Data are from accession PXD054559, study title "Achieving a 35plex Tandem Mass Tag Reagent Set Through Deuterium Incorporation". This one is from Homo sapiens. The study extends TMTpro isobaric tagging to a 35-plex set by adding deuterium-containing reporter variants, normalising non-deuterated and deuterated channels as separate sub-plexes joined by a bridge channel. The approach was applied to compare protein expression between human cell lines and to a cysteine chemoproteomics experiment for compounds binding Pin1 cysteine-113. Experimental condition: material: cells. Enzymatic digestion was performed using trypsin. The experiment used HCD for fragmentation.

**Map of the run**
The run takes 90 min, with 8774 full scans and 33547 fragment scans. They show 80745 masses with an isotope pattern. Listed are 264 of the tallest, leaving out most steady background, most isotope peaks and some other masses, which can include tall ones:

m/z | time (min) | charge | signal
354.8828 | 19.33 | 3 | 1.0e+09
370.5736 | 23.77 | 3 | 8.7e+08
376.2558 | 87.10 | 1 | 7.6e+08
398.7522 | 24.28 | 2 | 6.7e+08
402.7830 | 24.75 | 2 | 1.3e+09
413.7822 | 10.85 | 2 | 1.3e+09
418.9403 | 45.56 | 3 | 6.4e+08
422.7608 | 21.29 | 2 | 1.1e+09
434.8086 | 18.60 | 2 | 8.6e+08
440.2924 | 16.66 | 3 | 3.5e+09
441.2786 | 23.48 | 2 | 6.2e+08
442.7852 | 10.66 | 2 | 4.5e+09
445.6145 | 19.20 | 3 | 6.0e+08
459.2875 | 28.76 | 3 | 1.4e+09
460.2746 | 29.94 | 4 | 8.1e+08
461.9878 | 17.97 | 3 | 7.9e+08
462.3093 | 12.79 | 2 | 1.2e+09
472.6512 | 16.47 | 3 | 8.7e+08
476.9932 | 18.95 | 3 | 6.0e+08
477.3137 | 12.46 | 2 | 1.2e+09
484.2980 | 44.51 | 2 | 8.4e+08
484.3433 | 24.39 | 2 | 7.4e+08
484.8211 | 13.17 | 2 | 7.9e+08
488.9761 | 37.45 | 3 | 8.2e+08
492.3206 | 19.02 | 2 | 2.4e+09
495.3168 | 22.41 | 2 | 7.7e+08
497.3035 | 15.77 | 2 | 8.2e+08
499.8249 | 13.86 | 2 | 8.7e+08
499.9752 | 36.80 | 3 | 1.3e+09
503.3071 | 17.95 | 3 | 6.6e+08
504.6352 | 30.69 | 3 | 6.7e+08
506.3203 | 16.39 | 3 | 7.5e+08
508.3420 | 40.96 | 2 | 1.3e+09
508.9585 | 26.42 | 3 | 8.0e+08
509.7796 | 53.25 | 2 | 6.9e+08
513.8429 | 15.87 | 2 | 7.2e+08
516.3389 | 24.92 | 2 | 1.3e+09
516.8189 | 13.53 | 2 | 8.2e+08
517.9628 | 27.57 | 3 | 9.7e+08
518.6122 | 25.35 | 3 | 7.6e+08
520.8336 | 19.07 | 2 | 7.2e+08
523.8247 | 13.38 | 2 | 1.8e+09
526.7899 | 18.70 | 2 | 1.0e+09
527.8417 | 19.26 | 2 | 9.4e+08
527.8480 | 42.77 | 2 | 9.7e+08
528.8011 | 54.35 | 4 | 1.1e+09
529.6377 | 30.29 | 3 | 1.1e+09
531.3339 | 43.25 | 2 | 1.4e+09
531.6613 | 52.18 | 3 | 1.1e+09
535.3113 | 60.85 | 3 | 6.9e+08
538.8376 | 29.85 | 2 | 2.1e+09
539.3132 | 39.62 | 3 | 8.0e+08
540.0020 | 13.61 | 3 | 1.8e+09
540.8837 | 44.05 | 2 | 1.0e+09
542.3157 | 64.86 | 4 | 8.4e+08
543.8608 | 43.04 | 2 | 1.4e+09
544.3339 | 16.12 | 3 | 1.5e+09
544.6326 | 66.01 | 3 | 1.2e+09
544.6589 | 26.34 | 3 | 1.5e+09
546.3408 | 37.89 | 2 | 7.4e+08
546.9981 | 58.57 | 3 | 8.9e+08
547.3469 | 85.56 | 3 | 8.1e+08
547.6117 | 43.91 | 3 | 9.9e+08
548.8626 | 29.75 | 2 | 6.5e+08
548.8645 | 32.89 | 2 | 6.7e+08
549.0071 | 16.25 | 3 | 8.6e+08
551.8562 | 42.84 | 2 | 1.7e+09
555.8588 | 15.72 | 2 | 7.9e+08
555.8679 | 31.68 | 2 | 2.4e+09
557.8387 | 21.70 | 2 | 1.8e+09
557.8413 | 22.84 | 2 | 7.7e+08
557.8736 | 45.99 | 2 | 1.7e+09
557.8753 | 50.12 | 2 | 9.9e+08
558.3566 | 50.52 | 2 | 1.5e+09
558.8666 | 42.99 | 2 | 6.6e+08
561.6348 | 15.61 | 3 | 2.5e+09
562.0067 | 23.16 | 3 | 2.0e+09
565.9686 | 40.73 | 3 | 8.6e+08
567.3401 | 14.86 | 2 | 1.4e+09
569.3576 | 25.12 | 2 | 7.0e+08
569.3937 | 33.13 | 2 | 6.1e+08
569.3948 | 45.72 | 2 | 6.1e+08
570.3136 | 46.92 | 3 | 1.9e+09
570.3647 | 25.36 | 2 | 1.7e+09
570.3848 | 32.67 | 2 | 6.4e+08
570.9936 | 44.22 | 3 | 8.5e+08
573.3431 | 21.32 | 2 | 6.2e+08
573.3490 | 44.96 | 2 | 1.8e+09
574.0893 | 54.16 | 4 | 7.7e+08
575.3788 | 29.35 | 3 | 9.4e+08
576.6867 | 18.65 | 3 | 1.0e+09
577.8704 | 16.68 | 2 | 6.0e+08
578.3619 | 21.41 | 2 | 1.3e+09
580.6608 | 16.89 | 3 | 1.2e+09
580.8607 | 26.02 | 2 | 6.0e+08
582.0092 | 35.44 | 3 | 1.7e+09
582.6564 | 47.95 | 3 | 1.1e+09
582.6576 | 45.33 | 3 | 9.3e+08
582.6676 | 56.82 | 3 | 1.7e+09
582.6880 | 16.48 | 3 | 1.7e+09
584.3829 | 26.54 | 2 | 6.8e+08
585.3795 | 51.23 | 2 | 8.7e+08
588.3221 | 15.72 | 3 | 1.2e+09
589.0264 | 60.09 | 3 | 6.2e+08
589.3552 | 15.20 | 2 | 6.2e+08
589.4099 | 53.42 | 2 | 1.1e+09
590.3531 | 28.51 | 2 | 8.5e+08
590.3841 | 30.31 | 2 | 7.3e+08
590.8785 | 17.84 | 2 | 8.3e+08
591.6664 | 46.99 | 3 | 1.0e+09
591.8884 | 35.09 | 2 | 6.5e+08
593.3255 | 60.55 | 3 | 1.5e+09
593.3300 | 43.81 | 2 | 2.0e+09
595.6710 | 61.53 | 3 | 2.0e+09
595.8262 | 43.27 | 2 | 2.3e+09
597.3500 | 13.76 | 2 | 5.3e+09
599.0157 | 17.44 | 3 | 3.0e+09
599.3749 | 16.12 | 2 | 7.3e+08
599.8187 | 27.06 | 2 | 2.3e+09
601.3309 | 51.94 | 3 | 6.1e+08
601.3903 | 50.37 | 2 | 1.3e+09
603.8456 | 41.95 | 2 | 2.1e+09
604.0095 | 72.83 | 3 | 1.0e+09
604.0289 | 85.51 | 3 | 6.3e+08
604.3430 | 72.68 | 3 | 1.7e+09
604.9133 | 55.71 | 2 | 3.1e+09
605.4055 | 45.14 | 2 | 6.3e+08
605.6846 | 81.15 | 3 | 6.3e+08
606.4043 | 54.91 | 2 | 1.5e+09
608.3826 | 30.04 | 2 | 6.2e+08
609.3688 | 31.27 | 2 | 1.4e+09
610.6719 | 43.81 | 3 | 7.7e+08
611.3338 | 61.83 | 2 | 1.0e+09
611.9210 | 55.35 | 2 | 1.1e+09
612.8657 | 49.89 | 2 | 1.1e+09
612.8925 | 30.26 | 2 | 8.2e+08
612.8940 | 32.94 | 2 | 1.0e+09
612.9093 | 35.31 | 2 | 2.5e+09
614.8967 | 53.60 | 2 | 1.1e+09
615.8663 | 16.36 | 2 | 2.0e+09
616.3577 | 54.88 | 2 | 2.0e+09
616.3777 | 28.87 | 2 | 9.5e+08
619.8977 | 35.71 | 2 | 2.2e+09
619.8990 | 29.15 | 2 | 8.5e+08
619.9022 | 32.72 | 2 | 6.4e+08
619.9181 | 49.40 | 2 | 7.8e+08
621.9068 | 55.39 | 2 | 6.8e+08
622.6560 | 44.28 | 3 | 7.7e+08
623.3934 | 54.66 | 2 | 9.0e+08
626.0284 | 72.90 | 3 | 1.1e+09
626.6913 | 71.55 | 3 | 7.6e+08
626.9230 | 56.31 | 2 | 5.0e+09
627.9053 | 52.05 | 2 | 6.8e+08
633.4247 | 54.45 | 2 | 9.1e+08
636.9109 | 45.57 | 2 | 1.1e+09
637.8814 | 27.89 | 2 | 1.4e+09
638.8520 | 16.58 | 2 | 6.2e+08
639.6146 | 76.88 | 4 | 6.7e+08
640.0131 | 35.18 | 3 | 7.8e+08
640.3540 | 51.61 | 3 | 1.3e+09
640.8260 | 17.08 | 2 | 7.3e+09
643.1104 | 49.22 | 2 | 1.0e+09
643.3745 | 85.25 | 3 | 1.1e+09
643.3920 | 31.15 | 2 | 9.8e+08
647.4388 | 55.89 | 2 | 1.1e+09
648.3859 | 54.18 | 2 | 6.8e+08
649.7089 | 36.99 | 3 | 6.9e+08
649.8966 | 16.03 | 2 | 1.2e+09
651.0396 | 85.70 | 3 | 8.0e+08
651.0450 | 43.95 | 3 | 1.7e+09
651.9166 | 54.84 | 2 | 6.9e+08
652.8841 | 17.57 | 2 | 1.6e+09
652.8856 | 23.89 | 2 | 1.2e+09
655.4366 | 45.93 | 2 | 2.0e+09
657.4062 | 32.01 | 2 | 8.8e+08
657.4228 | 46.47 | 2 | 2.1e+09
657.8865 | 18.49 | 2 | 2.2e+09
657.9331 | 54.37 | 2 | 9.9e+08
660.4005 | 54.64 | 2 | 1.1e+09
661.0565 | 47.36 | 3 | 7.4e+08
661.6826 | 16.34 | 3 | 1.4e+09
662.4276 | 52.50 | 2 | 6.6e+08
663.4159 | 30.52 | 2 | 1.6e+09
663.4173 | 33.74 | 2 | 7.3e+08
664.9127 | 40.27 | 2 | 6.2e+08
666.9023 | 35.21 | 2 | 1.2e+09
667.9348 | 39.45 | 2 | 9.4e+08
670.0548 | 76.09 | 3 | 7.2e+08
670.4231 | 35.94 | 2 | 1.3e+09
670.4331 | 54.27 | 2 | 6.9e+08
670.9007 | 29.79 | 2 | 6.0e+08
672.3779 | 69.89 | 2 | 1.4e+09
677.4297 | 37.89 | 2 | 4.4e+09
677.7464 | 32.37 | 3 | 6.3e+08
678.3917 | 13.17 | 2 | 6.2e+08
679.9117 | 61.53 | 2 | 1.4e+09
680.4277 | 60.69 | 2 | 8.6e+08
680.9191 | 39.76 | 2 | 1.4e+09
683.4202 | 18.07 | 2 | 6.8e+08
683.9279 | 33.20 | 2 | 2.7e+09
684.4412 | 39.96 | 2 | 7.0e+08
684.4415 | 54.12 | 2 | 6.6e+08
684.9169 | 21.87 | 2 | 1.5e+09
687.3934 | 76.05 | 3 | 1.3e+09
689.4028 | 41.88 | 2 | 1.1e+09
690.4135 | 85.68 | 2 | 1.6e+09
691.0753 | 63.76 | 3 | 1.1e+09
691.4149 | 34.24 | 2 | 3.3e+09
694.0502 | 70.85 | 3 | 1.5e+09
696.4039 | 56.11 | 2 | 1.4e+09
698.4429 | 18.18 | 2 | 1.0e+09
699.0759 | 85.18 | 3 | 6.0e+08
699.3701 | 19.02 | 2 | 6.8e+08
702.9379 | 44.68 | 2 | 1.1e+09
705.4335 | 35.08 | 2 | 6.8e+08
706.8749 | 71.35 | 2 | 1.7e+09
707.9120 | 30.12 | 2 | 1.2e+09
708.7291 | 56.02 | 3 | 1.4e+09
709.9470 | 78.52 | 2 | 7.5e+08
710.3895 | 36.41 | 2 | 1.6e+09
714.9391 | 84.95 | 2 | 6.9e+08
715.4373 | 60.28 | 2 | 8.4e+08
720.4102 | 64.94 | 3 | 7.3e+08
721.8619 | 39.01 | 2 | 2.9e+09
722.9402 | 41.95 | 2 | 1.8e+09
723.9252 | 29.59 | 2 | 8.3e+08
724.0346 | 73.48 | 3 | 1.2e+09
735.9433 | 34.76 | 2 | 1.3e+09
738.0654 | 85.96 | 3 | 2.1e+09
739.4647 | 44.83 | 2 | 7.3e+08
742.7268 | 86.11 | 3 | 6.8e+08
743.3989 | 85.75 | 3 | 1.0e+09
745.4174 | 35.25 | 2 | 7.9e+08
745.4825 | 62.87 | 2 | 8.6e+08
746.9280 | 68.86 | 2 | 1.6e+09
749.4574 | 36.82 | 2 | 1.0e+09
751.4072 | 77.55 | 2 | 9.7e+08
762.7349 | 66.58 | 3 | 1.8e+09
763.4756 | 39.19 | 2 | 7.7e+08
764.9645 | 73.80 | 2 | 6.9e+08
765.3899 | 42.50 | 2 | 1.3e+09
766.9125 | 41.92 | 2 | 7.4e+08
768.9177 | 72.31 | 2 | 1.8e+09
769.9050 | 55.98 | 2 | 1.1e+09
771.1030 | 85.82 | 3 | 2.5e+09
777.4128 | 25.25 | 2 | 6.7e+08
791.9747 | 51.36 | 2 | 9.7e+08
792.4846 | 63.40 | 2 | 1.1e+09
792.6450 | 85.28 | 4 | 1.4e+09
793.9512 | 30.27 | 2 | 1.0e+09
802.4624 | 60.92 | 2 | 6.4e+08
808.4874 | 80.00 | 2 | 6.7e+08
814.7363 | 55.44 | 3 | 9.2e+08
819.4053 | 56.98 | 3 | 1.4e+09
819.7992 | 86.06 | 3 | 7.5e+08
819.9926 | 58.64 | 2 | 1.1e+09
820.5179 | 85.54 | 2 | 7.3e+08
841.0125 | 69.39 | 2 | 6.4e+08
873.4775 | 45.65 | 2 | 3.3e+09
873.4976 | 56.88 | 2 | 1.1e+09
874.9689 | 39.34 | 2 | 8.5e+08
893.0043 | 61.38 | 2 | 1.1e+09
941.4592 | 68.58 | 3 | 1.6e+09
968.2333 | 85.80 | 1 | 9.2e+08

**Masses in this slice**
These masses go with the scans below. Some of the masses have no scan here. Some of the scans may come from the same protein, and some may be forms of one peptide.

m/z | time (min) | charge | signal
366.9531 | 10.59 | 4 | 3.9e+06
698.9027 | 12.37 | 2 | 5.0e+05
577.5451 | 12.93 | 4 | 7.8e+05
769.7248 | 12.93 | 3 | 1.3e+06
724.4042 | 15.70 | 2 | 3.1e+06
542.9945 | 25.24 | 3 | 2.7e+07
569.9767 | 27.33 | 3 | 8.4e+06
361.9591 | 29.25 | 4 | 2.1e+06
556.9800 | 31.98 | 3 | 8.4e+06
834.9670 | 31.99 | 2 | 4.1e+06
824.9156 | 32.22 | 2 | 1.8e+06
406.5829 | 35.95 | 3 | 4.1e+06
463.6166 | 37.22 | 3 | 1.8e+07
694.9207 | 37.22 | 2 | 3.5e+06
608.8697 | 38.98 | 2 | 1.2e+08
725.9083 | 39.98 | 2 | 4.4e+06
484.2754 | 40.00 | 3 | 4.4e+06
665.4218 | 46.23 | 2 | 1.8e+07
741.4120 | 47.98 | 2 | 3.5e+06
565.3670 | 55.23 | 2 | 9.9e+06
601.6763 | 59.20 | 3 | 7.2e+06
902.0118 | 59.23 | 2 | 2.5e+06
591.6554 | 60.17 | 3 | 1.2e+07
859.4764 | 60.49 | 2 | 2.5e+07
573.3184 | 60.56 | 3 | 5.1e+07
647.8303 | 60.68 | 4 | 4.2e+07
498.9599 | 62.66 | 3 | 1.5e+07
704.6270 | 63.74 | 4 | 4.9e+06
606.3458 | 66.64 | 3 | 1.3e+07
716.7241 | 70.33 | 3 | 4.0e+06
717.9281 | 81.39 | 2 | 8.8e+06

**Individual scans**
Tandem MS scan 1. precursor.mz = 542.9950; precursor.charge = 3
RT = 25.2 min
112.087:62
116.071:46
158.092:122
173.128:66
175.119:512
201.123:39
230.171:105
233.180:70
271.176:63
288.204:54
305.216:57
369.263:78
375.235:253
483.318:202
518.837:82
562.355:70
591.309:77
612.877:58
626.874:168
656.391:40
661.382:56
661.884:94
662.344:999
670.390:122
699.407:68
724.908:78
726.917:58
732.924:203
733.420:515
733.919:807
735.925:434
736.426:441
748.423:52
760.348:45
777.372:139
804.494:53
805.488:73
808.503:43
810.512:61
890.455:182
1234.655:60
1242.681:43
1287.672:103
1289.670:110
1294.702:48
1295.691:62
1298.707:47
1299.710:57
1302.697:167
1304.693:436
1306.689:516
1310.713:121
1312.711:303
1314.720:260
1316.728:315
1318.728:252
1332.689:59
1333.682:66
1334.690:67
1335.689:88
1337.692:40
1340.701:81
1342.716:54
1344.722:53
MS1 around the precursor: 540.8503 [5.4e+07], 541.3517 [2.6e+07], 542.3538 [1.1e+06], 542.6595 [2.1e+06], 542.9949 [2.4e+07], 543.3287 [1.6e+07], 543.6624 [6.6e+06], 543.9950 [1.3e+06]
Fragment ions:
y1: 175.119
y2: 288.204
y3: 375.235
y5: 591.309
y6: 662.344
y7: 777.372
y8: 890.455
b1^2: 369.263
b3^2: 483.318
b4^2: 518.837
b5^2: 562.355
b6^2: 626.874
b7^2: 670.390
y1-NH3: 158.092
y2-NH3: 271.176
y7-NH3: 760.348
b7-H2O^2: 661.382
b7-NH3^2: 661.884
imm. R-NH3: 112.087
cleaved tag: 305.216
Peptide matches:
- (tmtpro)-K(tmtpro)LDASESLR: 0.99
Protein: Clathrin heavy chain 1 (CLTC, Q00610)

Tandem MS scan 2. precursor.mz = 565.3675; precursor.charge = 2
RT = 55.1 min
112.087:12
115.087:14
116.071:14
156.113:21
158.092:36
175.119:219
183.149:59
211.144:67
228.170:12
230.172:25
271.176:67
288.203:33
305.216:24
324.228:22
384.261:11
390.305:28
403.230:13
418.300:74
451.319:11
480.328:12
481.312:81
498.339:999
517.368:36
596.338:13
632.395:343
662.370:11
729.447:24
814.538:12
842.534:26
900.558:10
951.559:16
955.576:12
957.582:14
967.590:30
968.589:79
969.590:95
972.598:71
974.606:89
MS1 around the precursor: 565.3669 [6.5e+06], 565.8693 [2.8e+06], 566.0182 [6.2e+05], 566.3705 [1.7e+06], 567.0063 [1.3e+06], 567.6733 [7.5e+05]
Fragment ions:
y1: 175.119
y2: 288.203
y4: 498.339
b1: 418.300
b2: 517.368
b3: 632.395
b4: 729.447
b5: 842.534
y1-NH3: 158.092
y2-NH3: 271.176
y3-NH3: 384.261
y4-H2O: 480.328
y4-NH3: 481.312
y5-NH3: 596.338
a1: 390.305
a5: 814.538
internal PI-CO: 183.149
internal PI: 211.144
internal PIL: 324.228
imm. R-NH3: 112.087
cleaved tag: 305.216
Peptide matches:
- (tmtpro)-LVDPILR: 0.90
- (tmtpro)-LVDPLIR: 0.10
Protein: Solute carrier family 15 member 4 (SLC15A4, Q8N697) (or a close relative)

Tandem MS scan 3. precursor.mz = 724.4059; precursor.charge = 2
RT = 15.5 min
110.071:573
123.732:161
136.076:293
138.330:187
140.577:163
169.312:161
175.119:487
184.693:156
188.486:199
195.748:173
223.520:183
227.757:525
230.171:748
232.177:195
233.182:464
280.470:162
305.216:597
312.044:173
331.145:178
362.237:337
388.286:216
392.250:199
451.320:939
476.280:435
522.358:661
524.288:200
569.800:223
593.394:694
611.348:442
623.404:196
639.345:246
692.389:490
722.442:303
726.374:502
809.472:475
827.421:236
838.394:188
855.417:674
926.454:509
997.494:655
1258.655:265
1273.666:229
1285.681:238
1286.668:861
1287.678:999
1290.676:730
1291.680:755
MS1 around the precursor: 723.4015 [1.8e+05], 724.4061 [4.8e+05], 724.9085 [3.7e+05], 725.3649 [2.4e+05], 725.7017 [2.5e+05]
Fragment ions:
y1: 451.320
y2: 522.358
y3: 593.394
y4: 722.442
y5: 809.472
b1: 362.237
b2: 476.280
b3: 639.345
b4: 726.374
b5: 855.417
b6: 926.454
b7: 997.494
b5-NH3: 838.394
a3: 611.348
a5: 827.421
imm. Y: 136.076
cleaved tag: 305.216
Peptide matches:
- (tmtpro)-GNYSEAAK(tmtpro): 0.99
Protein: Clathrin heavy chain 1 (CLTC, Q00610)

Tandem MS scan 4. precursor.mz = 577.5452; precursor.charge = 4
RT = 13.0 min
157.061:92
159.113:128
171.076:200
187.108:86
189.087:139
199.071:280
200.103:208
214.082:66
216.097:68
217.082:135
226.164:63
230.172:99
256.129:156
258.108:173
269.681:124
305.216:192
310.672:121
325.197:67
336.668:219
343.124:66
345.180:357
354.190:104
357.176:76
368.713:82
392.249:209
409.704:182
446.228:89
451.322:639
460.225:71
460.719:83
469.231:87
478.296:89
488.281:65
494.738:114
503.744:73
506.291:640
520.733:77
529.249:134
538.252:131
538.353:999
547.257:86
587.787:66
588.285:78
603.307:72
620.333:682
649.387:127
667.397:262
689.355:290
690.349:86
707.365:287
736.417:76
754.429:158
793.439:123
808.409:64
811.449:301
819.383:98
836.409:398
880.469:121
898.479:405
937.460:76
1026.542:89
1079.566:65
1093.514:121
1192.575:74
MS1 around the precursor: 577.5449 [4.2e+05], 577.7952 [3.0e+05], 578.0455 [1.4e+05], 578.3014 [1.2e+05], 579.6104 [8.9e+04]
Fragment ions:
y1: 451.322
y1^2: 226.164
y2: 538.353
y2^2: 269.681
y3: 667.397
y4: 754.429
y5: 811.449
y6: 898.479
y7: 1026.542
b1: 392.249
b2: 506.291
b3: 620.333
b4: 707.365
b5: 836.409
b6: 937.460
y3-H2O: 649.387
y3-H2O^2: 325.197
y4-H2O: 736.417
y4-H2O^2: 368.713
y5-H2O: 793.439
y6-H2O: 880.469
y8-H2O: 1079.566
b2-H2O: 488.281
b3-NH3: 603.307
b4-H2O: 689.355
b5-NH3: 819.383
b8-H2O: 1093.514
b9-H2O: 1192.575
a2: 478.296
a5: 808.409
internal SV-CO: 159.113
internal TS-H2O: 171.076
internal SV: 187.108
internal TS: 189.087
internal SE-H2O: 199.071
internal AQ: 200.103
internal QS: 216.097
internal SE: 217.082
internal SSVA: 345.180
cleaved tag: 305.216
Peptide matches:
- (tmtpro)-SNNSETSSVAQSGSESK(tmtpro): 0.99
Protein: E3 SUMO-protein ligase RanBP2 (RANBP2, P49792) (or a close relative)

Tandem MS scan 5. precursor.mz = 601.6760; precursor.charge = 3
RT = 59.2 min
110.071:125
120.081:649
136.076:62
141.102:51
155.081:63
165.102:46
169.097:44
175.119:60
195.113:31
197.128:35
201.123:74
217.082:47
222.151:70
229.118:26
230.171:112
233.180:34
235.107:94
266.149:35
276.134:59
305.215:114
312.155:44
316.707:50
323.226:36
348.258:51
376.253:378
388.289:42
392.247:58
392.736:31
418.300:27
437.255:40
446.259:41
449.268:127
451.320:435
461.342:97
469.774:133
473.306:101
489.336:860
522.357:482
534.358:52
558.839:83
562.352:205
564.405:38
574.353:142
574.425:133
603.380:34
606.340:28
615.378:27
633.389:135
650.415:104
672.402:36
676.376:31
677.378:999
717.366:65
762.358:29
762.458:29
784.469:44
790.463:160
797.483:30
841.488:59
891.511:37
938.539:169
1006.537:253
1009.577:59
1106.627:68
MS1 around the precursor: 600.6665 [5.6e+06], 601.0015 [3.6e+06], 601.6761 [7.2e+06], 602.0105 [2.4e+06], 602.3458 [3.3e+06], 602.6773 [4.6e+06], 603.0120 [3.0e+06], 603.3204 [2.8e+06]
Fragment ions:
y1: 451.320
y2: 522.357
y3: 650.415
y4: 797.483
b1: 392.247
b2: 449.268
b3: 562.352
b4: 677.378
b5: 790.463
b6: 891.511
b7: 1006.537
y3-NH3: 633.389
a3: 534.358
internal ID-CO: 201.123
internal TD: 217.082
internal ID: 229.118
internal FQ: 276.134
imm. F: 120.081
cleaved tag: 305.215
Peptide matches:
- (tmtpro)-SGIDITDFQAK(tmtpro): 0.99
Protein: Nuclear pore complex protein Nup153 (NUP153, P49790)

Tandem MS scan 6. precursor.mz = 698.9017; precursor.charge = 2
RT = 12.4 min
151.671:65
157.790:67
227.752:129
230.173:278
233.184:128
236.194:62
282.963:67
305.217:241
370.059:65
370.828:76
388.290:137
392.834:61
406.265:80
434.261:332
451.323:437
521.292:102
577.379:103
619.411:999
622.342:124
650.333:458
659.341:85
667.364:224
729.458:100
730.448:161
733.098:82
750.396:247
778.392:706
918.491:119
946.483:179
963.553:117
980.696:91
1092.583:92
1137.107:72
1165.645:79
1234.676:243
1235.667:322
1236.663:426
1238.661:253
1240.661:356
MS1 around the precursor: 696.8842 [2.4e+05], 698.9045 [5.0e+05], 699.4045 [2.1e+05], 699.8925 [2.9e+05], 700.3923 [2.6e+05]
Fragment ions:
y1: 451.323
y3: 619.411
y6: 963.553
b1: 434.261
b2: 521.292
b3: 650.333
b4: 778.392
b6: 946.483
y4-H2O: 729.458
y4-NH3: 730.448
a1: 406.265
a3: 622.342
a4: 750.396
a6: 918.491
cleaved tag: 305.217
Peptide matches:
- (tmtpro)-ESEQPAK(tmtpro): 0.85
Protein: Nuclear pore complex protein Nup153 (NUP153, P49790)

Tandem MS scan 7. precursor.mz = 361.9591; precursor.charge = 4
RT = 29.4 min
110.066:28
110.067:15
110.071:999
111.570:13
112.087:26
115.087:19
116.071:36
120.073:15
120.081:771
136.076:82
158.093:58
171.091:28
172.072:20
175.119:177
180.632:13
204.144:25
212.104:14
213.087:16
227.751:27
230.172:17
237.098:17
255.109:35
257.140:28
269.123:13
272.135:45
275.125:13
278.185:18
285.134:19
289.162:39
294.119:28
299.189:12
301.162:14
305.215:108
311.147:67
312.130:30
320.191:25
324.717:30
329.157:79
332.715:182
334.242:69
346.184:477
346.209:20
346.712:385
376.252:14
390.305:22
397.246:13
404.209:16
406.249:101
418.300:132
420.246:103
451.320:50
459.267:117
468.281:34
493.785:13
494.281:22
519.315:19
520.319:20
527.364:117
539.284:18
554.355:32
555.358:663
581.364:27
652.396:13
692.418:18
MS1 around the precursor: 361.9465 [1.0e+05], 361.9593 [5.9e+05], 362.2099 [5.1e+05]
Fragment ions:
y1: 175.119
y2: 289.162
y3: 346.184
y4: 459.267
b1: 418.300
b2: 555.358
b2^2: 278.185
b3: 692.418
b3^2: 346.712
b4^2: 420.246
b5^2: 493.785
y1-NH3: 158.093
y2-NH3: 272.135
y3-NH3: 329.157
a1: 390.305
a2: 527.364
internal GN: 172.072
internal HF-CO: 257.140
internal HH: 275.125
internal HF: 285.134
imm. H: 110.071
imm. R-NH3: 112.087
imm. F: 120.081
cleaved tag: 305.215
Peptide matches:
- (tmtpro)-LHHFFIGNR: 0.99
Protein: Inositol 1,4,5-trisphosphate receptor-interacting protein (ITPRIP, Q8IWB1)

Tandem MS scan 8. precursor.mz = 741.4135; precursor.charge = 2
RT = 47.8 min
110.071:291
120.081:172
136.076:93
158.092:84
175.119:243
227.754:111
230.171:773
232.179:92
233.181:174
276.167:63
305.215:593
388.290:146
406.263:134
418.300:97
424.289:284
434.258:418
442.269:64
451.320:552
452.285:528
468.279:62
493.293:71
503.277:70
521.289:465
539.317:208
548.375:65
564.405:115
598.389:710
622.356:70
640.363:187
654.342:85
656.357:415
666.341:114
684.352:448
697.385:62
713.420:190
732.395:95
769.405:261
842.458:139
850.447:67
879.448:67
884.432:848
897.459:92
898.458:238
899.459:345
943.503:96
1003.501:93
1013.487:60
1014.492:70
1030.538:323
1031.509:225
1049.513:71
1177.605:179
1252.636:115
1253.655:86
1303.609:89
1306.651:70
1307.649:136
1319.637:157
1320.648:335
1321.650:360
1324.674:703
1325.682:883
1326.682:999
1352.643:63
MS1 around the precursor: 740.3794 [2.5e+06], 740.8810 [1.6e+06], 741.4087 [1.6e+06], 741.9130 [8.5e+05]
Fragment ions:
y1: 451.320
y2: 598.389
y3: 713.420
y4: 842.458
y5: 943.503
y6: 1030.538
b1: 452.285
b2: 539.317
b3: 640.363
b4: 769.405
b5: 884.432
b6: 1031.509
b3-H2O: 622.356
b6-H2O: 1013.487
a1: 424.289
a6: 1003.501
imm. F: 120.081
cleaved tag: 305.215
b6-H2O isotope: 1014.492
Peptide matches:
- (tmtpro)-FSTEDFK(tmtpro): 0.99
Protein: Autophagy-related protein 2 homolog B (ATG2B, Q96BY7)

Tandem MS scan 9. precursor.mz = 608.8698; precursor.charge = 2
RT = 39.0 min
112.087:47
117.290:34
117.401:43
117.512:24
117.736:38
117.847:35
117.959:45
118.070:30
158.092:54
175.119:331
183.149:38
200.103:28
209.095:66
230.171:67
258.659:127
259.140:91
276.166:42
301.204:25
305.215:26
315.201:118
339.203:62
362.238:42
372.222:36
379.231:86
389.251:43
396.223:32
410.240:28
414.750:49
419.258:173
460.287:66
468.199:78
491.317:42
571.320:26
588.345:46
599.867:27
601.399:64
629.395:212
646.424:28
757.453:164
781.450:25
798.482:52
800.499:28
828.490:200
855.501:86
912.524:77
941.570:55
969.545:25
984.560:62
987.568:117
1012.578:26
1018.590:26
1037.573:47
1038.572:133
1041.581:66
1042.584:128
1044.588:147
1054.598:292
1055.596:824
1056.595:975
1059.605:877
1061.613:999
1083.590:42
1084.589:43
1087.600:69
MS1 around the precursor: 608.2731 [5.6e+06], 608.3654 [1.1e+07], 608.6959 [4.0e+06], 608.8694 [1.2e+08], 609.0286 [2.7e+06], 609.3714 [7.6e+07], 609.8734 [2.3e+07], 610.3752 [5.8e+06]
Fragment ions:
y1: 175.119
y2: 276.166
y3: 389.251
y4: 460.287
y5: 588.345
y7: 798.482
y8: 855.501
b1: 362.238
b2: 419.258
b4: 629.395
b5: 757.453
b6: 828.490
b7: 941.570
y1-NH3: 158.092
y2-NH3: 259.140
y3-NH3: 372.222
y5-NH3: 571.320
y7-NH3: 781.450
a4: 601.399
a6: 800.499
parent-H2O^2: 599.867
internal PLQ: 339.203
internal GPLQ: 396.223
internal PLQA: 410.240
imm. R-NH3: 112.087
cleaved tag: 305.215
Peptide matches:
- (tmtpro)-GGPLQALTR: 0.99
Protein: Lamina-associated polypeptide 2, isoforms beta/gamma (TMPO, P42167)

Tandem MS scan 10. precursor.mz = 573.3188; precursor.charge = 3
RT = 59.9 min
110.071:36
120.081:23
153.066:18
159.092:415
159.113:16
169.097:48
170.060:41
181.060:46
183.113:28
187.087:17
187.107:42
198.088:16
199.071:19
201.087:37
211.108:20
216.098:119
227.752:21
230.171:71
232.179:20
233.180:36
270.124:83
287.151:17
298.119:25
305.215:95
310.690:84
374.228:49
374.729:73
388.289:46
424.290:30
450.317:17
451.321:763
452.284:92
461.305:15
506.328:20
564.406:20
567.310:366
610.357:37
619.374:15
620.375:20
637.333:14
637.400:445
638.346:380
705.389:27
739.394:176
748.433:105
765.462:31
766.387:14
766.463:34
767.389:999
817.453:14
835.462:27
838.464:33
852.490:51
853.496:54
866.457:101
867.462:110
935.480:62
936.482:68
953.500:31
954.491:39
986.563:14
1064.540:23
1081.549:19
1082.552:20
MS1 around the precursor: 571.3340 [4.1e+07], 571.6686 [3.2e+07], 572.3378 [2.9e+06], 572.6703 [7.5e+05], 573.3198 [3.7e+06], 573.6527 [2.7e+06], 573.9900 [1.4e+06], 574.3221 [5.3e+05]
Fragment ions:
y1: 451.321
y2: 637.400
y3: 765.462
y4: 852.490
b1: 452.284
b2: 567.310
b3: 638.346
b4: 767.389
b5: 866.457
b7: 1081.549
y2-NH3: 620.375
y2-NH3^2: 310.690
y3-NH3: 748.433
y4-NH3: 835.462
b6-H2O: 935.480
a1: 424.290
a3: 610.357
a4: 739.394
a5: 838.464
internal VS-CO: 159.113
internal VS-H2O: 169.097
internal VS: 187.107
internal SQ-H2O: 198.088
internal AE: 201.087
internal SQ: 216.098
imm. F: 120.081
imm. W: 159.092
cleaved tag: 305.215
y4 isotope: 853.496
b5 isotope: 867.462
b6-H2O isotope: 936.482
b7 isotope: 1082.552
Peptide matches:
- (tmtpro)-FDAEVSQWK(tmtpro): 0.99
Protein: E3 SUMO-protein ligase RanBP2 (RANBP2, P49792) (or a close relative)

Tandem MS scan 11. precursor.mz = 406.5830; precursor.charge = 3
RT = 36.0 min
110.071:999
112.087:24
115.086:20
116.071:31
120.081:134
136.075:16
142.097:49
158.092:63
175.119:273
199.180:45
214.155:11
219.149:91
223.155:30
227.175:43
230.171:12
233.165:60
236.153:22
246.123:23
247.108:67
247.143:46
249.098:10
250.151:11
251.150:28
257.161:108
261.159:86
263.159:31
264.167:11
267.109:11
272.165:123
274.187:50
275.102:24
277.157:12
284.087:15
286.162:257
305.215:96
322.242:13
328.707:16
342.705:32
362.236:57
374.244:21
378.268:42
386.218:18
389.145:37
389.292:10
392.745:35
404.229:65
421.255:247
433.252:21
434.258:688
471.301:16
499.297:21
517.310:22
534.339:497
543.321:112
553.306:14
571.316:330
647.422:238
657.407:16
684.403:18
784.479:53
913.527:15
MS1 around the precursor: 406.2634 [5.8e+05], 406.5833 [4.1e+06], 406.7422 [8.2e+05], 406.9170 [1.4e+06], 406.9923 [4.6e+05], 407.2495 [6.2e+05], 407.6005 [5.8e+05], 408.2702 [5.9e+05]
Fragment ions:
y1: 175.119
y2: 274.187
y3: 421.255
y4: 534.339
y5: 647.422
y6: 784.479
y6^2: 392.745
b1: 434.258
b2: 571.316
b2^2: 286.162
b3: 684.403
b3^2: 342.705
y1-NH3: 158.092
y2-NH3: 257.161
y3-NH3: 404.229
y4-NH3: 517.310
b2-H2O: 553.306
b2-H2O^2: 277.157
a2: 543.321
internal LL-CO: 199.180
internal FV-CO: 219.149
internal HL-CO: 223.155
internal LL: 227.175
internal LF-CO: 233.165
internal FV: 247.143
internal HL: 251.150
internal LF: 261.159
internal LLF: 374.244
imm. H: 110.071
imm. R-NH3: 112.087
imm. F: 120.081
cleaved tag: 305.215
Peptide matches:
- (tmtpro)-EHLLFVR: 0.99
Protein: E3 ubiquitin-protein ligase HECW2 (HECW2, Q9P2P5)

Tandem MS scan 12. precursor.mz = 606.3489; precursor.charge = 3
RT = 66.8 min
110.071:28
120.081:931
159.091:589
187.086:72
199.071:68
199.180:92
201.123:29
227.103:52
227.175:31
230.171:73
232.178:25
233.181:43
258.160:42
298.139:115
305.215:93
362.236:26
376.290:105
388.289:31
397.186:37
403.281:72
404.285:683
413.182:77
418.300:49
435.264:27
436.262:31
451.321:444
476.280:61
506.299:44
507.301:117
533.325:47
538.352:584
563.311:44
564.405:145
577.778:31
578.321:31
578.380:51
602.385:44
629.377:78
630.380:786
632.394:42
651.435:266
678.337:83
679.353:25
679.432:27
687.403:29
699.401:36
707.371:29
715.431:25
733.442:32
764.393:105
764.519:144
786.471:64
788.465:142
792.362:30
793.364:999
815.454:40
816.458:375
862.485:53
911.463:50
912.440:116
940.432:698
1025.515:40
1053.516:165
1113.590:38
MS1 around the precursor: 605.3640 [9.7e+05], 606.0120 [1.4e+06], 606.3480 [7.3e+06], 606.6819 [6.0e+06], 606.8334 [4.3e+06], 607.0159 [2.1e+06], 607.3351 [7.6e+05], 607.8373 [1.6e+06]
Fragment ions:
y1: 451.321
y2: 538.352
y3: 651.435
y4: 764.519
b1: 362.236
b2: 476.280
b3: 563.311
b4: 678.337
b5: 793.364
b6: 940.432
b7: 1053.516
a6: 912.440
a7: 1025.515
internal IL-CO: 199.180
internal IS: 201.123
internal IL: 227.175
imm. F: 120.081
cleaved tag: 305.215
Peptide matches:
- (tmtpro)-GNSDDFILISK(tmtpro): 0.99
Protein: TBC1 domain family member 5 (TBC1D5, Q92609)

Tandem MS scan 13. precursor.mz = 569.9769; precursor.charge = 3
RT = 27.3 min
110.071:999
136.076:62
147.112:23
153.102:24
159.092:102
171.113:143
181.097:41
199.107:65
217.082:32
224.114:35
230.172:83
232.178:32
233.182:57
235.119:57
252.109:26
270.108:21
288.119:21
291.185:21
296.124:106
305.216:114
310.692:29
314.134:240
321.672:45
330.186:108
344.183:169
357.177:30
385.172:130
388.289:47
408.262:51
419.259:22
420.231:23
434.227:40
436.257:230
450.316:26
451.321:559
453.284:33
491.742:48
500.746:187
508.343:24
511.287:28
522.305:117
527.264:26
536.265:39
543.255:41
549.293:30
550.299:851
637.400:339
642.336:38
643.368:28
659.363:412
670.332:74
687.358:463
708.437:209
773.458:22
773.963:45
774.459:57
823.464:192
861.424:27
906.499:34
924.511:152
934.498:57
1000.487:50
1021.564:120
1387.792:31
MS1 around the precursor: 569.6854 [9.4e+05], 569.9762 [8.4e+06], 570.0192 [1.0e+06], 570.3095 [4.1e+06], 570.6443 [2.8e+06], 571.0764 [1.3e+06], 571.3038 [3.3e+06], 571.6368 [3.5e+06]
Fragment ions:
y1: 451.321
y2: 637.400
y3: 708.437
y4: 823.464
y5: 924.511
y6: 1021.564
y6^2: 511.287
b1: 436.257
b2: 550.299
b3: 687.358
b3^2: 344.183
b6: 1000.487
b6^2: 500.746
b7^2: 536.265
y2-NH3^2: 310.692
y5-H2O: 906.499
b3-NH3: 670.332
b5-H2O^2: 434.227
b6-H2O^2: 491.742
b7-H2O^2: 527.264
a1: 408.262
a2: 522.305
a3: 659.363
internal PT-CO: 171.113
internal PT-H2O: 181.097
internal PT: 199.107
internal TD: 217.082
internal NH-CO: 224.114
internal HP: 235.119
internal NH: 252.109
internal TDA-H2O: 270.108
internal TDA: 288.119
internal PTD-H2O: 296.124
internal PTD: 314.134
internal PTDA: 385.172
imm. H: 110.071
imm. W: 159.092
cleaved tag: 305.216
Peptide matches:
- (tmtpro)-MNHPTDAWK(tmtpro): 0.99
Protein: Clathrin heavy chain 1 (CLTC, Q00610)

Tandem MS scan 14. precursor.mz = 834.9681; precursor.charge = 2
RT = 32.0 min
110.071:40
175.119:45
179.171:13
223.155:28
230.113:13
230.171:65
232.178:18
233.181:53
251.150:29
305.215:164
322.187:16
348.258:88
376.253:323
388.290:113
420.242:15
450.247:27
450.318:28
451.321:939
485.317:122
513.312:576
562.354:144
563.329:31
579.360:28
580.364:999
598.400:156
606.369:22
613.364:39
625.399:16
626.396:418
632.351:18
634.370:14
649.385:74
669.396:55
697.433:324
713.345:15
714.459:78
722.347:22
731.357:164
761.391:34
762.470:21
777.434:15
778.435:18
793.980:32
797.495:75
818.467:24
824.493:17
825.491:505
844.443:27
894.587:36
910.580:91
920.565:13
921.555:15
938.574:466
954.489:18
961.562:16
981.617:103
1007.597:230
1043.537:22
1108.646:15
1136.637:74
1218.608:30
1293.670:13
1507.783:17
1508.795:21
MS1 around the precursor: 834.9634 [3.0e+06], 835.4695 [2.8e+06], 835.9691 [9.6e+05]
Fragment ions:
y1: 451.321
y2: 580.364
y3: 731.357
y4: 844.443
y6: 1043.537
y8: 1293.670
b1: 376.253
b2: 513.312
b3: 626.396
b4: 697.433
b5: 825.491
b6: 938.574
b8: 1218.608
y2-H2O: 562.354
y3-H2O: 713.345
y5-H2O: 954.489
b6-H2O: 920.565
b6-NH3: 921.555
a1: 348.258
a2: 485.317
a3: 598.400
a5: 797.495
a6: 910.580
internal HI-CO: 223.155
internal HI: 251.150
internal HIA: 322.187
internal HIAQ: 450.247
imm. H: 110.071
cleaved tag: 305.215
Peptide matches:
- (tmtpro)-AHIAQLC(triox)EK(tmtpro): 0.90
Protein: Clathrin heavy chain 1 (CLTC, Q00610) (or a close relative)

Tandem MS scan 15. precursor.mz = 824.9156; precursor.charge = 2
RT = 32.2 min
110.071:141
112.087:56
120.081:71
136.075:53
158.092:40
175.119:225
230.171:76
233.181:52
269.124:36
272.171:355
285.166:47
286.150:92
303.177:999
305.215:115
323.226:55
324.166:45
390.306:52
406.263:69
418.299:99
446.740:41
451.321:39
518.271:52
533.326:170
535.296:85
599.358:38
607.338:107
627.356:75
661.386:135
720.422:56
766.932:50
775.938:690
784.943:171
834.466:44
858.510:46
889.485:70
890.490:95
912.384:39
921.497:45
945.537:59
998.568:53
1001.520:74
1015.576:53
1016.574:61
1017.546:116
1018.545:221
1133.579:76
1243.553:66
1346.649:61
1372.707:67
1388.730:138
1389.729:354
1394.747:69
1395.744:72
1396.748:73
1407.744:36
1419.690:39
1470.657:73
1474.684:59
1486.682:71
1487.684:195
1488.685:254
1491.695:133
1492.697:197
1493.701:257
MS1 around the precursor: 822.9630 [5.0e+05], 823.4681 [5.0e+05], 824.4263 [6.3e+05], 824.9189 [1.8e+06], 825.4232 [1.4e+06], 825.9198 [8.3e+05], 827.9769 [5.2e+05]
Fragment ions:
y1: 175.119
y2: 303.177
b1: 406.263
b4: 607.338
b5: 720.422
b6: 834.466
b7: 921.497
b10: 1346.649
y1-NH3: 158.092
y2-H2O: 285.166
y2-NH3: 286.150
y7-NH3: 912.384
imm. R-NH3: 112.087
imm. F: 120.081
imm. Y: 136.075
cleaved tag: 305.215
Peptide matches:
- (tmtpro)-TGSGLNSFYDQR: 0.99
Protein: E3 SUMO-protein ligase RanBP2 (RANBP2, P49792)

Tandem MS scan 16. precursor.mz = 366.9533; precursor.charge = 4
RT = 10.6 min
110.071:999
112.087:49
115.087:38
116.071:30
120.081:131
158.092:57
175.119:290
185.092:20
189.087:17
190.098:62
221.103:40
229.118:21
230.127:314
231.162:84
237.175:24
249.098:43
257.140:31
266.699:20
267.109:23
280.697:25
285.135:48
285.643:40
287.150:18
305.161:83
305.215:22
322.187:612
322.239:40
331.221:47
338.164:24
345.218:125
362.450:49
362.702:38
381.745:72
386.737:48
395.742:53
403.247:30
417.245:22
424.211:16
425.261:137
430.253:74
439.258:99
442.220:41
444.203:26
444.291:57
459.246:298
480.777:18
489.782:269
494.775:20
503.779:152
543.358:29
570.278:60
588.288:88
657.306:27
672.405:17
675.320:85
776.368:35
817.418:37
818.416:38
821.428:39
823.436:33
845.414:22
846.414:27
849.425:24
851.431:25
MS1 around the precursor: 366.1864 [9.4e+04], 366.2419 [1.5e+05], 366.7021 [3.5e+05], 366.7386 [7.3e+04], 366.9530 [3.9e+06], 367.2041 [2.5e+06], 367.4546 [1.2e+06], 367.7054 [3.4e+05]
Fragment ions:
y1: 175.119
y2: 322.187
y3: 459.246
y3^2: 230.127
y4: 588.288
y5: 675.320
y5^2: 338.164
y6: 776.368
b1^2: 231.162
b2^2: 280.697
b3^2: 345.218
b4^2: 395.742
b5^2: 439.258
b6^2: 503.779
y1-NH3: 158.092
y2-NH3: 305.161
y3-NH3: 442.220
y4-H2O: 570.278
y4-H2O^2: 285.643
y5-H2O: 657.306
y7-H2O^2: 444.203
b2-NH3: 543.358
b3-NH3: 672.405
b4-H2O^2: 386.737
b5-H2O^2: 430.253
b6-H2O^2: 494.775
parent-H2O^4: 362.450
internal TS: 189.087
internal VE: 229.118
internal EH-H2O: 249.098
internal HF-CO: 257.140
internal EH: 267.109
internal HF: 285.135
imm. H: 110.071
imm. R-NH3: 112.087
imm. F: 120.081
cleaved tag: 305.215
parent-H2O^4 isotope: 362.702
Peptide matches:
- (tmtpro)-RVETSEHFR: 0.99
Protein: Lamina-associated polypeptide 2, isoforms beta/gamma (TMPO, P42167)

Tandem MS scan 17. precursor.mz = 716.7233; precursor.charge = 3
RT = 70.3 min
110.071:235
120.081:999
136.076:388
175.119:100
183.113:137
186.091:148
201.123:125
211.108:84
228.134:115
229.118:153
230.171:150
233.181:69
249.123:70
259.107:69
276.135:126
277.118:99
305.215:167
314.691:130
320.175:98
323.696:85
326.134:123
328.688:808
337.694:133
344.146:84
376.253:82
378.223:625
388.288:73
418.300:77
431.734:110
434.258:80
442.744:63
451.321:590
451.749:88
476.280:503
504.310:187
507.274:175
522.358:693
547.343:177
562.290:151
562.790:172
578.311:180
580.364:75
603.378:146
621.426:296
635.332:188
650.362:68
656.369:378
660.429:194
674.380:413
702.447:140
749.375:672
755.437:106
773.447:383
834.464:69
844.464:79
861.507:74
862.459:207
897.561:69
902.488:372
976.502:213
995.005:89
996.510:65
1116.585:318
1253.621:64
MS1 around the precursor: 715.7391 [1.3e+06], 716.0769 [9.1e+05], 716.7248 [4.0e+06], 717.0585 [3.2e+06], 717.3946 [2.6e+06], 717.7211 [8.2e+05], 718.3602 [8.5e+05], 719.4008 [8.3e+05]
Fragment ions:
y1: 451.321
y2: 522.358
y3: 621.426
b2: 507.274
b3: 578.311
b4: 635.332
b5: 749.375
b6: 862.459
b7: 976.502
a6: 834.464
imm. F: 120.081
cleaved tag: 305.215
Peptide matches:
- (tmtpro)-SDAGNLNFEFQVAK(tmtpro): 0.99
Protein: E3 SUMO-protein ligase RanBP2 (RANBP2, P49792)

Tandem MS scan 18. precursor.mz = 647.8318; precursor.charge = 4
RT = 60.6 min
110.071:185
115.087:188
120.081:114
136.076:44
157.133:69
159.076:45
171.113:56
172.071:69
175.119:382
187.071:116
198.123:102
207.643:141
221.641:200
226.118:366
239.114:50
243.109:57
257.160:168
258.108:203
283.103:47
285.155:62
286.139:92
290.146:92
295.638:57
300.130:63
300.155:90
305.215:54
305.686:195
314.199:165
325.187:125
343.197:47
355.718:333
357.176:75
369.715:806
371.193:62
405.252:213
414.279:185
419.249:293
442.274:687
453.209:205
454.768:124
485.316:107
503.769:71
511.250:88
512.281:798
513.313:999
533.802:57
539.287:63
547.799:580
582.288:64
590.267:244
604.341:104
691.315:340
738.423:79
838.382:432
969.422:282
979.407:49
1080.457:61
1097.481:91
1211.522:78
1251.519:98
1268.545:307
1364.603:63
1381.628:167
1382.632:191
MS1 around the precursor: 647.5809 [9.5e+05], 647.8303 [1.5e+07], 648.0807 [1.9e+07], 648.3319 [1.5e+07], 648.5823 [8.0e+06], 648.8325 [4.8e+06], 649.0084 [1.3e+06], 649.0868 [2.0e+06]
Fragment ions:
y1: 175.119
y2: 290.146
y3: 453.209
y4: 590.267
y4^2: 295.638
y5: 691.315
y6: 838.382
y7: 969.422
y8: 1097.481
y9: 1211.522
y10: 1268.545
y11: 1381.628
b1: 442.274
b1^2: 221.641
b2: 513.313
b2^2: 257.160
b3^2: 305.686
b4: 738.423
b4^2: 369.715
b5^2: 419.249
b6^2: 454.768
b7^2: 512.281
b8^2: 547.799
b9^2: 604.341
y8-NH3: 1080.457
y10-NH3: 1251.519
y11-NH3: 1364.603
b7-NH3^2: 503.769
b8-NH3^2: 539.287
a1: 414.279
a2: 485.316
internal AD-CO: 159.076
internal VA: 171.113
internal GN: 172.071
internal AD: 187.071
internal PQ-CO: 198.123
internal PQ: 226.118
internal TH: 239.114
internal NQ: 243.109
internal ADA: 258.108
internal LGN: 285.155
internal VAD: 286.139
internal GNQ: 300.130
internal DAI: 300.155
internal PQV: 325.187
internal VADA: 357.176
internal ADAI: 371.193
internal PQVAD: 511.250
internal PQVADA: 582.288
imm. H: 110.071
imm. F: 120.081
imm. Y: 136.076
cleaved tag: 305.215
y11 isotope: 1382.632
Peptide matches:
- (tmtpro)-HAPQVADAILGNQMFTHYDR: 0.99
Protein: Clathrin heavy chain 1 (CLTC, Q00610)

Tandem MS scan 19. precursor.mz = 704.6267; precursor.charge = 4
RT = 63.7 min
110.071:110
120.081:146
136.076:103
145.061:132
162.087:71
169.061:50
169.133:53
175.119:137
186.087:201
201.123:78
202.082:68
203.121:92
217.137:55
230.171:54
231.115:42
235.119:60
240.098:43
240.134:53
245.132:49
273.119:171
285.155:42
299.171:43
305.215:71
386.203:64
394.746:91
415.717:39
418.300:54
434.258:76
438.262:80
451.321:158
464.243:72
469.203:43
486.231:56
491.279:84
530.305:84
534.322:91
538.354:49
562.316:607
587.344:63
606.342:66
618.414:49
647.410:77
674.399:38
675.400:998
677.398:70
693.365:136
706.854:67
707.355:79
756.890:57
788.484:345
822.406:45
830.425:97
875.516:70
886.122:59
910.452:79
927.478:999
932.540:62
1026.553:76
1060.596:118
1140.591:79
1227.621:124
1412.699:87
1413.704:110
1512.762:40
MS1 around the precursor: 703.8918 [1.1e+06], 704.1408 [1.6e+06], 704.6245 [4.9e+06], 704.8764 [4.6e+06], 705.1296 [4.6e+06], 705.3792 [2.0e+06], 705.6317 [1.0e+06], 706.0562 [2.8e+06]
Fragment ions:
y1: 175.119
y4: 530.305
y5: 693.365
y6: 830.425
y6^2: 415.717
y7: 927.478
y7^2: 464.243
y8: 1026.553
y9: 1140.591
y10: 1227.621
y12: 1412.699
y12^2: 706.854
b1: 434.258
b2: 491.279
b3: 562.316
b4: 675.400
b5: 788.484
b6: 875.516
b7: 932.540
b8: 1060.596
y7-NH3: 910.452
a3: 534.322
internal SG: 145.061
internal GQ: 186.087
internal LS: 201.123
internal SN: 202.082
internal MV-CO: 203.121
internal LM-CO: 217.137
internal MV: 231.115
internal PH: 235.119
internal LM: 245.132
internal SGQ: 273.119
internal VGQ: 285.155
internal GQL: 299.171
internal LSGQ: 386.203
imm. H: 110.071
imm. Y: 136.076
cleaved tag: 305.215
y12^2 isotope: 707.355
y12 isotope: 1413.704
Peptide matches:
- (tmtpro)-EGAILSGQLMVGQSNVPHYQNLR: 0.99
Protein: F-box/LRR-repeat protein 18 (FBXL18, Q96ME1)

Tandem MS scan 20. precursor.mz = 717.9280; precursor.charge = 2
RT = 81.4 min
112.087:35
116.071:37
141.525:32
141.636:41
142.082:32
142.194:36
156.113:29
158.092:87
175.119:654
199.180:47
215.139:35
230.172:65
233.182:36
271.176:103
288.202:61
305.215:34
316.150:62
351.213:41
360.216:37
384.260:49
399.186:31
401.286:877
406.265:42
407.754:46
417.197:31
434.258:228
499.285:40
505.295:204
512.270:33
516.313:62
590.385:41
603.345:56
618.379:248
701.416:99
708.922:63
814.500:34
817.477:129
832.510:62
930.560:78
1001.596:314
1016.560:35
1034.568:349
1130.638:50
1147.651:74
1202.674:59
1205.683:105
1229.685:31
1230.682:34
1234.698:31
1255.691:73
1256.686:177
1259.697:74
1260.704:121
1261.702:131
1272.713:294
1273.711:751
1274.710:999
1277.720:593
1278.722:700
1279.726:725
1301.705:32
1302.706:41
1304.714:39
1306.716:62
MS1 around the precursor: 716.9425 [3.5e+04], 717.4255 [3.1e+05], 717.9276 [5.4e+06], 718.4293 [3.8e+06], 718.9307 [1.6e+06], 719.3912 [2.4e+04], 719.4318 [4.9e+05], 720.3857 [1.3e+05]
Fragment ions:
y1: 175.119
y2: 288.202
y3: 401.286
y4: 516.313
y5: 603.345
y7: 817.477
y8: 930.560
y9: 1001.596
b1: 434.258
b2: 505.295
b3: 618.379
b5: 832.510
b7: 1034.568
b8: 1147.651
y1-NH3: 158.092
y2-NH3: 271.176
y3-NH3: 384.260
y4-NH3: 499.285
b4-H2O: 701.416
b5-H2O: 814.500
b7-H2O: 1016.560
a1: 406.265
a3: 590.385
parent-H2O^2: 708.922
internal IT: 215.139
internal LSD: 316.150
internal TLSD: 417.197
imm. R-NH3: 112.087
cleaved tag: 305.215
Peptide matches:
- (tmtpro)-EAITLSDLLR: 0.99
Protein: TATA box-binding protein-associated factor RNA polymerase I subunit B (TAF1B, Q53T94)

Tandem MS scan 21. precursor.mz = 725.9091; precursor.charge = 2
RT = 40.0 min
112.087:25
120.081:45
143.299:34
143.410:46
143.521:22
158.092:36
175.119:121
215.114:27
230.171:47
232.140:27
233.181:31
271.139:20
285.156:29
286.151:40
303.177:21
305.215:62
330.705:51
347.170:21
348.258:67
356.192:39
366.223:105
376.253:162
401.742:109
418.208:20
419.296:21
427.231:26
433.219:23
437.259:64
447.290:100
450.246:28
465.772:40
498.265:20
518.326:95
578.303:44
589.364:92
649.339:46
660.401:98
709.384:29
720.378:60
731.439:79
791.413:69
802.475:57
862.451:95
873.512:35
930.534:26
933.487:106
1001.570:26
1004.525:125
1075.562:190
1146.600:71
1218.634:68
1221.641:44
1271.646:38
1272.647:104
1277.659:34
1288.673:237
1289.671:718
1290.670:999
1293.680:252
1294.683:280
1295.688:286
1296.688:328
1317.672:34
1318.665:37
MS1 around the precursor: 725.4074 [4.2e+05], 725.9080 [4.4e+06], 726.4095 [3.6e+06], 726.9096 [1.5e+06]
Fragment ions:
y1: 175.119
y2: 232.140
y3: 303.177
y4: 450.246
y6: 578.303
y7: 649.339
y8: 720.378
y9: 791.413
y10: 862.451
y11: 933.487
y12: 1004.525
y13: 1075.562
b1: 376.253
b2: 447.290
b3: 518.326
b4: 589.364
b5: 660.401
b6: 731.439
b7: 802.475
b8: 873.512
b9: 930.534
b10: 1001.570
y1-NH3: 158.092
y2-NH3: 215.114
y3-NH3: 286.151
y4-NH3: 433.219
a1: 348.258
a2: 419.296
internal AAAG: 271.139
internal AAAA: 285.156
internal AGAF: 347.170
imm. R-NH3: 112.087
imm. F: 120.081
cleaved tag: 305.215
Peptide matches:
- (tmtpro)-AAAAAAAAGAFAGR: 0.99
Protein: Solute carrier family 15 member 4 (SLC15A4, Q8N697)

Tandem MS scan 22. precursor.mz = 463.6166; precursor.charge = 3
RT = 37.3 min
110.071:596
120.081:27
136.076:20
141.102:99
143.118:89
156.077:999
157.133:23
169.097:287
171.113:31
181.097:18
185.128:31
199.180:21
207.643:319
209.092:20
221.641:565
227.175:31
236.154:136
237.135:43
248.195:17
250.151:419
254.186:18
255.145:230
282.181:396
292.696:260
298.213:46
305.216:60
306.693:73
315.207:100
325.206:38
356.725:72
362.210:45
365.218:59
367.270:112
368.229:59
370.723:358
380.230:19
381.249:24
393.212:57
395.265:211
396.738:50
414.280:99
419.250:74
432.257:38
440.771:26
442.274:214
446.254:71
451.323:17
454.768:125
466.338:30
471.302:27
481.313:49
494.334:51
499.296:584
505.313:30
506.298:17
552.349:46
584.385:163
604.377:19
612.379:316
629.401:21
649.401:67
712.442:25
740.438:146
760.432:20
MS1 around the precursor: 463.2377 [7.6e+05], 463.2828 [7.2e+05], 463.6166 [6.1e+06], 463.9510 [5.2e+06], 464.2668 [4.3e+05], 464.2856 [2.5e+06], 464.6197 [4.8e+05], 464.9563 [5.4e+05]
Fragment ions:
y1: 156.077
y2: 255.145
y3: 368.229
y4: 481.313
y5: 552.349
y6: 649.401
y6^2: 325.206
b1: 442.274
b1^2: 221.641
b2: 499.296
b2^2: 250.151
b3: 612.379
b3^2: 306.693
b4: 740.438
b4^2: 370.723
b5^2: 419.250
b6^2: 454.768
y2-H2O: 237.135
y7-NH3: 760.432
b4-NH3^2: 362.210
b6-NH3^2: 446.254
a1: 414.280
a2: 471.302
a3: 584.385
a4: 712.442
internal PA-CO: 141.102
internal GL-CO: 143.118
internal AL-CO: 157.133
internal PA: 169.097
internal GL: 171.113
internal AL: 185.128
internal LL-CO: 199.180
internal LL: 227.175
internal PAL: 282.181
internal ALL: 298.213
internal PALL: 395.265
internal PALLV: 494.334
imm. H: 110.071
cleaved tag: 305.216
Peptide matches:
- (tmtpro)-HGLQPALLVH: 0.99
Protein: E3 SUMO-protein ligase RanBP2 (RANBP2, P49792) (or a close relative)

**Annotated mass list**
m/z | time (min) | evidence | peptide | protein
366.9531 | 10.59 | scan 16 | (tmtpro)-RVETSEHFR | TMPO
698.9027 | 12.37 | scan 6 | (tmtpro)-ESEQPAK(tmtpro) | NUP153
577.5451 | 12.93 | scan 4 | (tmtpro)-SNNSETSSVAQSGSESK(tmtpro) | RANBP2 (or a close relative)
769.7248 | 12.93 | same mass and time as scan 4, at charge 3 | (tmtpro)-SNNSETSSVAQSGSESK(tmtpro) | RANBP2 (or a close relative)
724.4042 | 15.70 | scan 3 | (tmtpro)-GNYSEAAK(tmtpro) | CLTC
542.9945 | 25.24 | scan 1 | (tmtpro)-K(tmtpro)LDASESLR | CLTC
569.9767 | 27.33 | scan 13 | (tmtpro)-MNHPTDAWK(tmtpro) | CLTC
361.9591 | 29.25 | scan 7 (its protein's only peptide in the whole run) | (tmtpro)-LHHFFIGNR | ITPRIP (rests on one peptide)
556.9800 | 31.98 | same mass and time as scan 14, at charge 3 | (tmtpro)-AHIAQLC(triox)EK(tmtpro) | CLTC (or a close relative)
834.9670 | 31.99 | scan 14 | (tmtpro)-AHIAQLC(triox)EK(tmtpro) | CLTC (or a close relative)
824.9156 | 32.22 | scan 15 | (tmtpro)-TGSGLNSFYDQR | RANBP2
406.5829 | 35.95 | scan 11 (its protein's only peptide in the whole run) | (tmtpro)-EHLLFVR | HECW2 (rests on one peptide)
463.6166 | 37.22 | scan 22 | (tmtpro)-HGLQPALLVH | RANBP2 (or a close relative)
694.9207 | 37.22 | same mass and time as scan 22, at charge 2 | (tmtpro)-HGLQPALLVH | RANBP2 (or a close relative)
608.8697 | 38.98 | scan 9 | (tmtpro)-GGPLQALTR | TMPO
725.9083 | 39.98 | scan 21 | (tmtpro)-AAAAAAAAGAFAGR | SLC15A4
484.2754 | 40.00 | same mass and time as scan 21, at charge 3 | (tmtpro)-AAAAAAAAGAFAGR | SLC15A4
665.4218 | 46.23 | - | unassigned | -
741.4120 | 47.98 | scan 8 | (tmtpro)-FSTEDFK(tmtpro) | ATG2B
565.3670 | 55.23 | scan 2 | (tmtpro)-LVDPILR | SLC15A4 (or a close relative)
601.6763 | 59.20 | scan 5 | (tmtpro)-SGIDITDFQAK(tmtpro) | NUP153
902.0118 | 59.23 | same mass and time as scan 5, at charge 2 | (tmtpro)-SGIDITDFQAK(tmtpro) | NUP153
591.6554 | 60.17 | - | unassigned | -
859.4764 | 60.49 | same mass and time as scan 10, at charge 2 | (tmtpro)-FDAEVSQWK(tmtpro) | RANBP2 (or a close relative)
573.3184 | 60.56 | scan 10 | (tmtpro)-FDAEVSQWK(tmtpro) | RANBP2 (or a close relative)
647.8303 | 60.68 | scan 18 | (tmtpro)-HAPQVADAILGNQMFTHYDR | CLTC
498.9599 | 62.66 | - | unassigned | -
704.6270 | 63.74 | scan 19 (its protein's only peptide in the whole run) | (tmtpro)-EGAILSGQLMVGQSNVPHYQNLR | FBXL18 (rests on one peptide)
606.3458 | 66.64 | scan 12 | (tmtpro)-GNSDDFILISK(tmtpro) | TBC1D5
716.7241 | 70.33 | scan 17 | (tmtpro)-SDAGNLNFEFQVAK(tmtpro) | RANBP2
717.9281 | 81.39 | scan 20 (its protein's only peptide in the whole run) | (tmtpro)-EAITLSDLLR | TAF1B (rests on one peptide)

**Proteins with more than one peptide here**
- Scans 1, 3, 13, 14 and 18: 5 peptides of Clathrin heavy chain 1 (CLTC, Q00610). These scans cover residues 375-382, 591-619, 1379-1387 and 1612-1620 of its 1675 residues. 1 of the peptides could also come from a close relative.
- Scans 2 and 21: 2 peptides of Solute carrier family 15 member 4 (SLC15A4, Q8N697). These scans cover residues 20-33 and 387-393 of its 577 residues. 1 of the peptides could also come from a close relative.
- Scans 4, 10, 15, 17 and 22: 5 peptides of E3 SUMO-protein ligase RanBP2 (RANBP2, P49792). These scans cover residues 568-577, 585-596, 1337-1350, 2045-2053 and 2555-2571 of its 3224 residues. 3 of the peptides could also come from a close relative.
- Scans 5 and 6: 2 peptides of Nuclear pore complex protein Nup153 (NUP153, P49790). These scans cover residues 343-353 and 1162-1168 of its 1475 residues.
- Scans 9 and 16: 2 peptides of Lamina-associated polypeptide 2, isoforms beta/gamma (TMPO, P42167). These scans cover residues 240-248 and 261-269 of its 454 residues.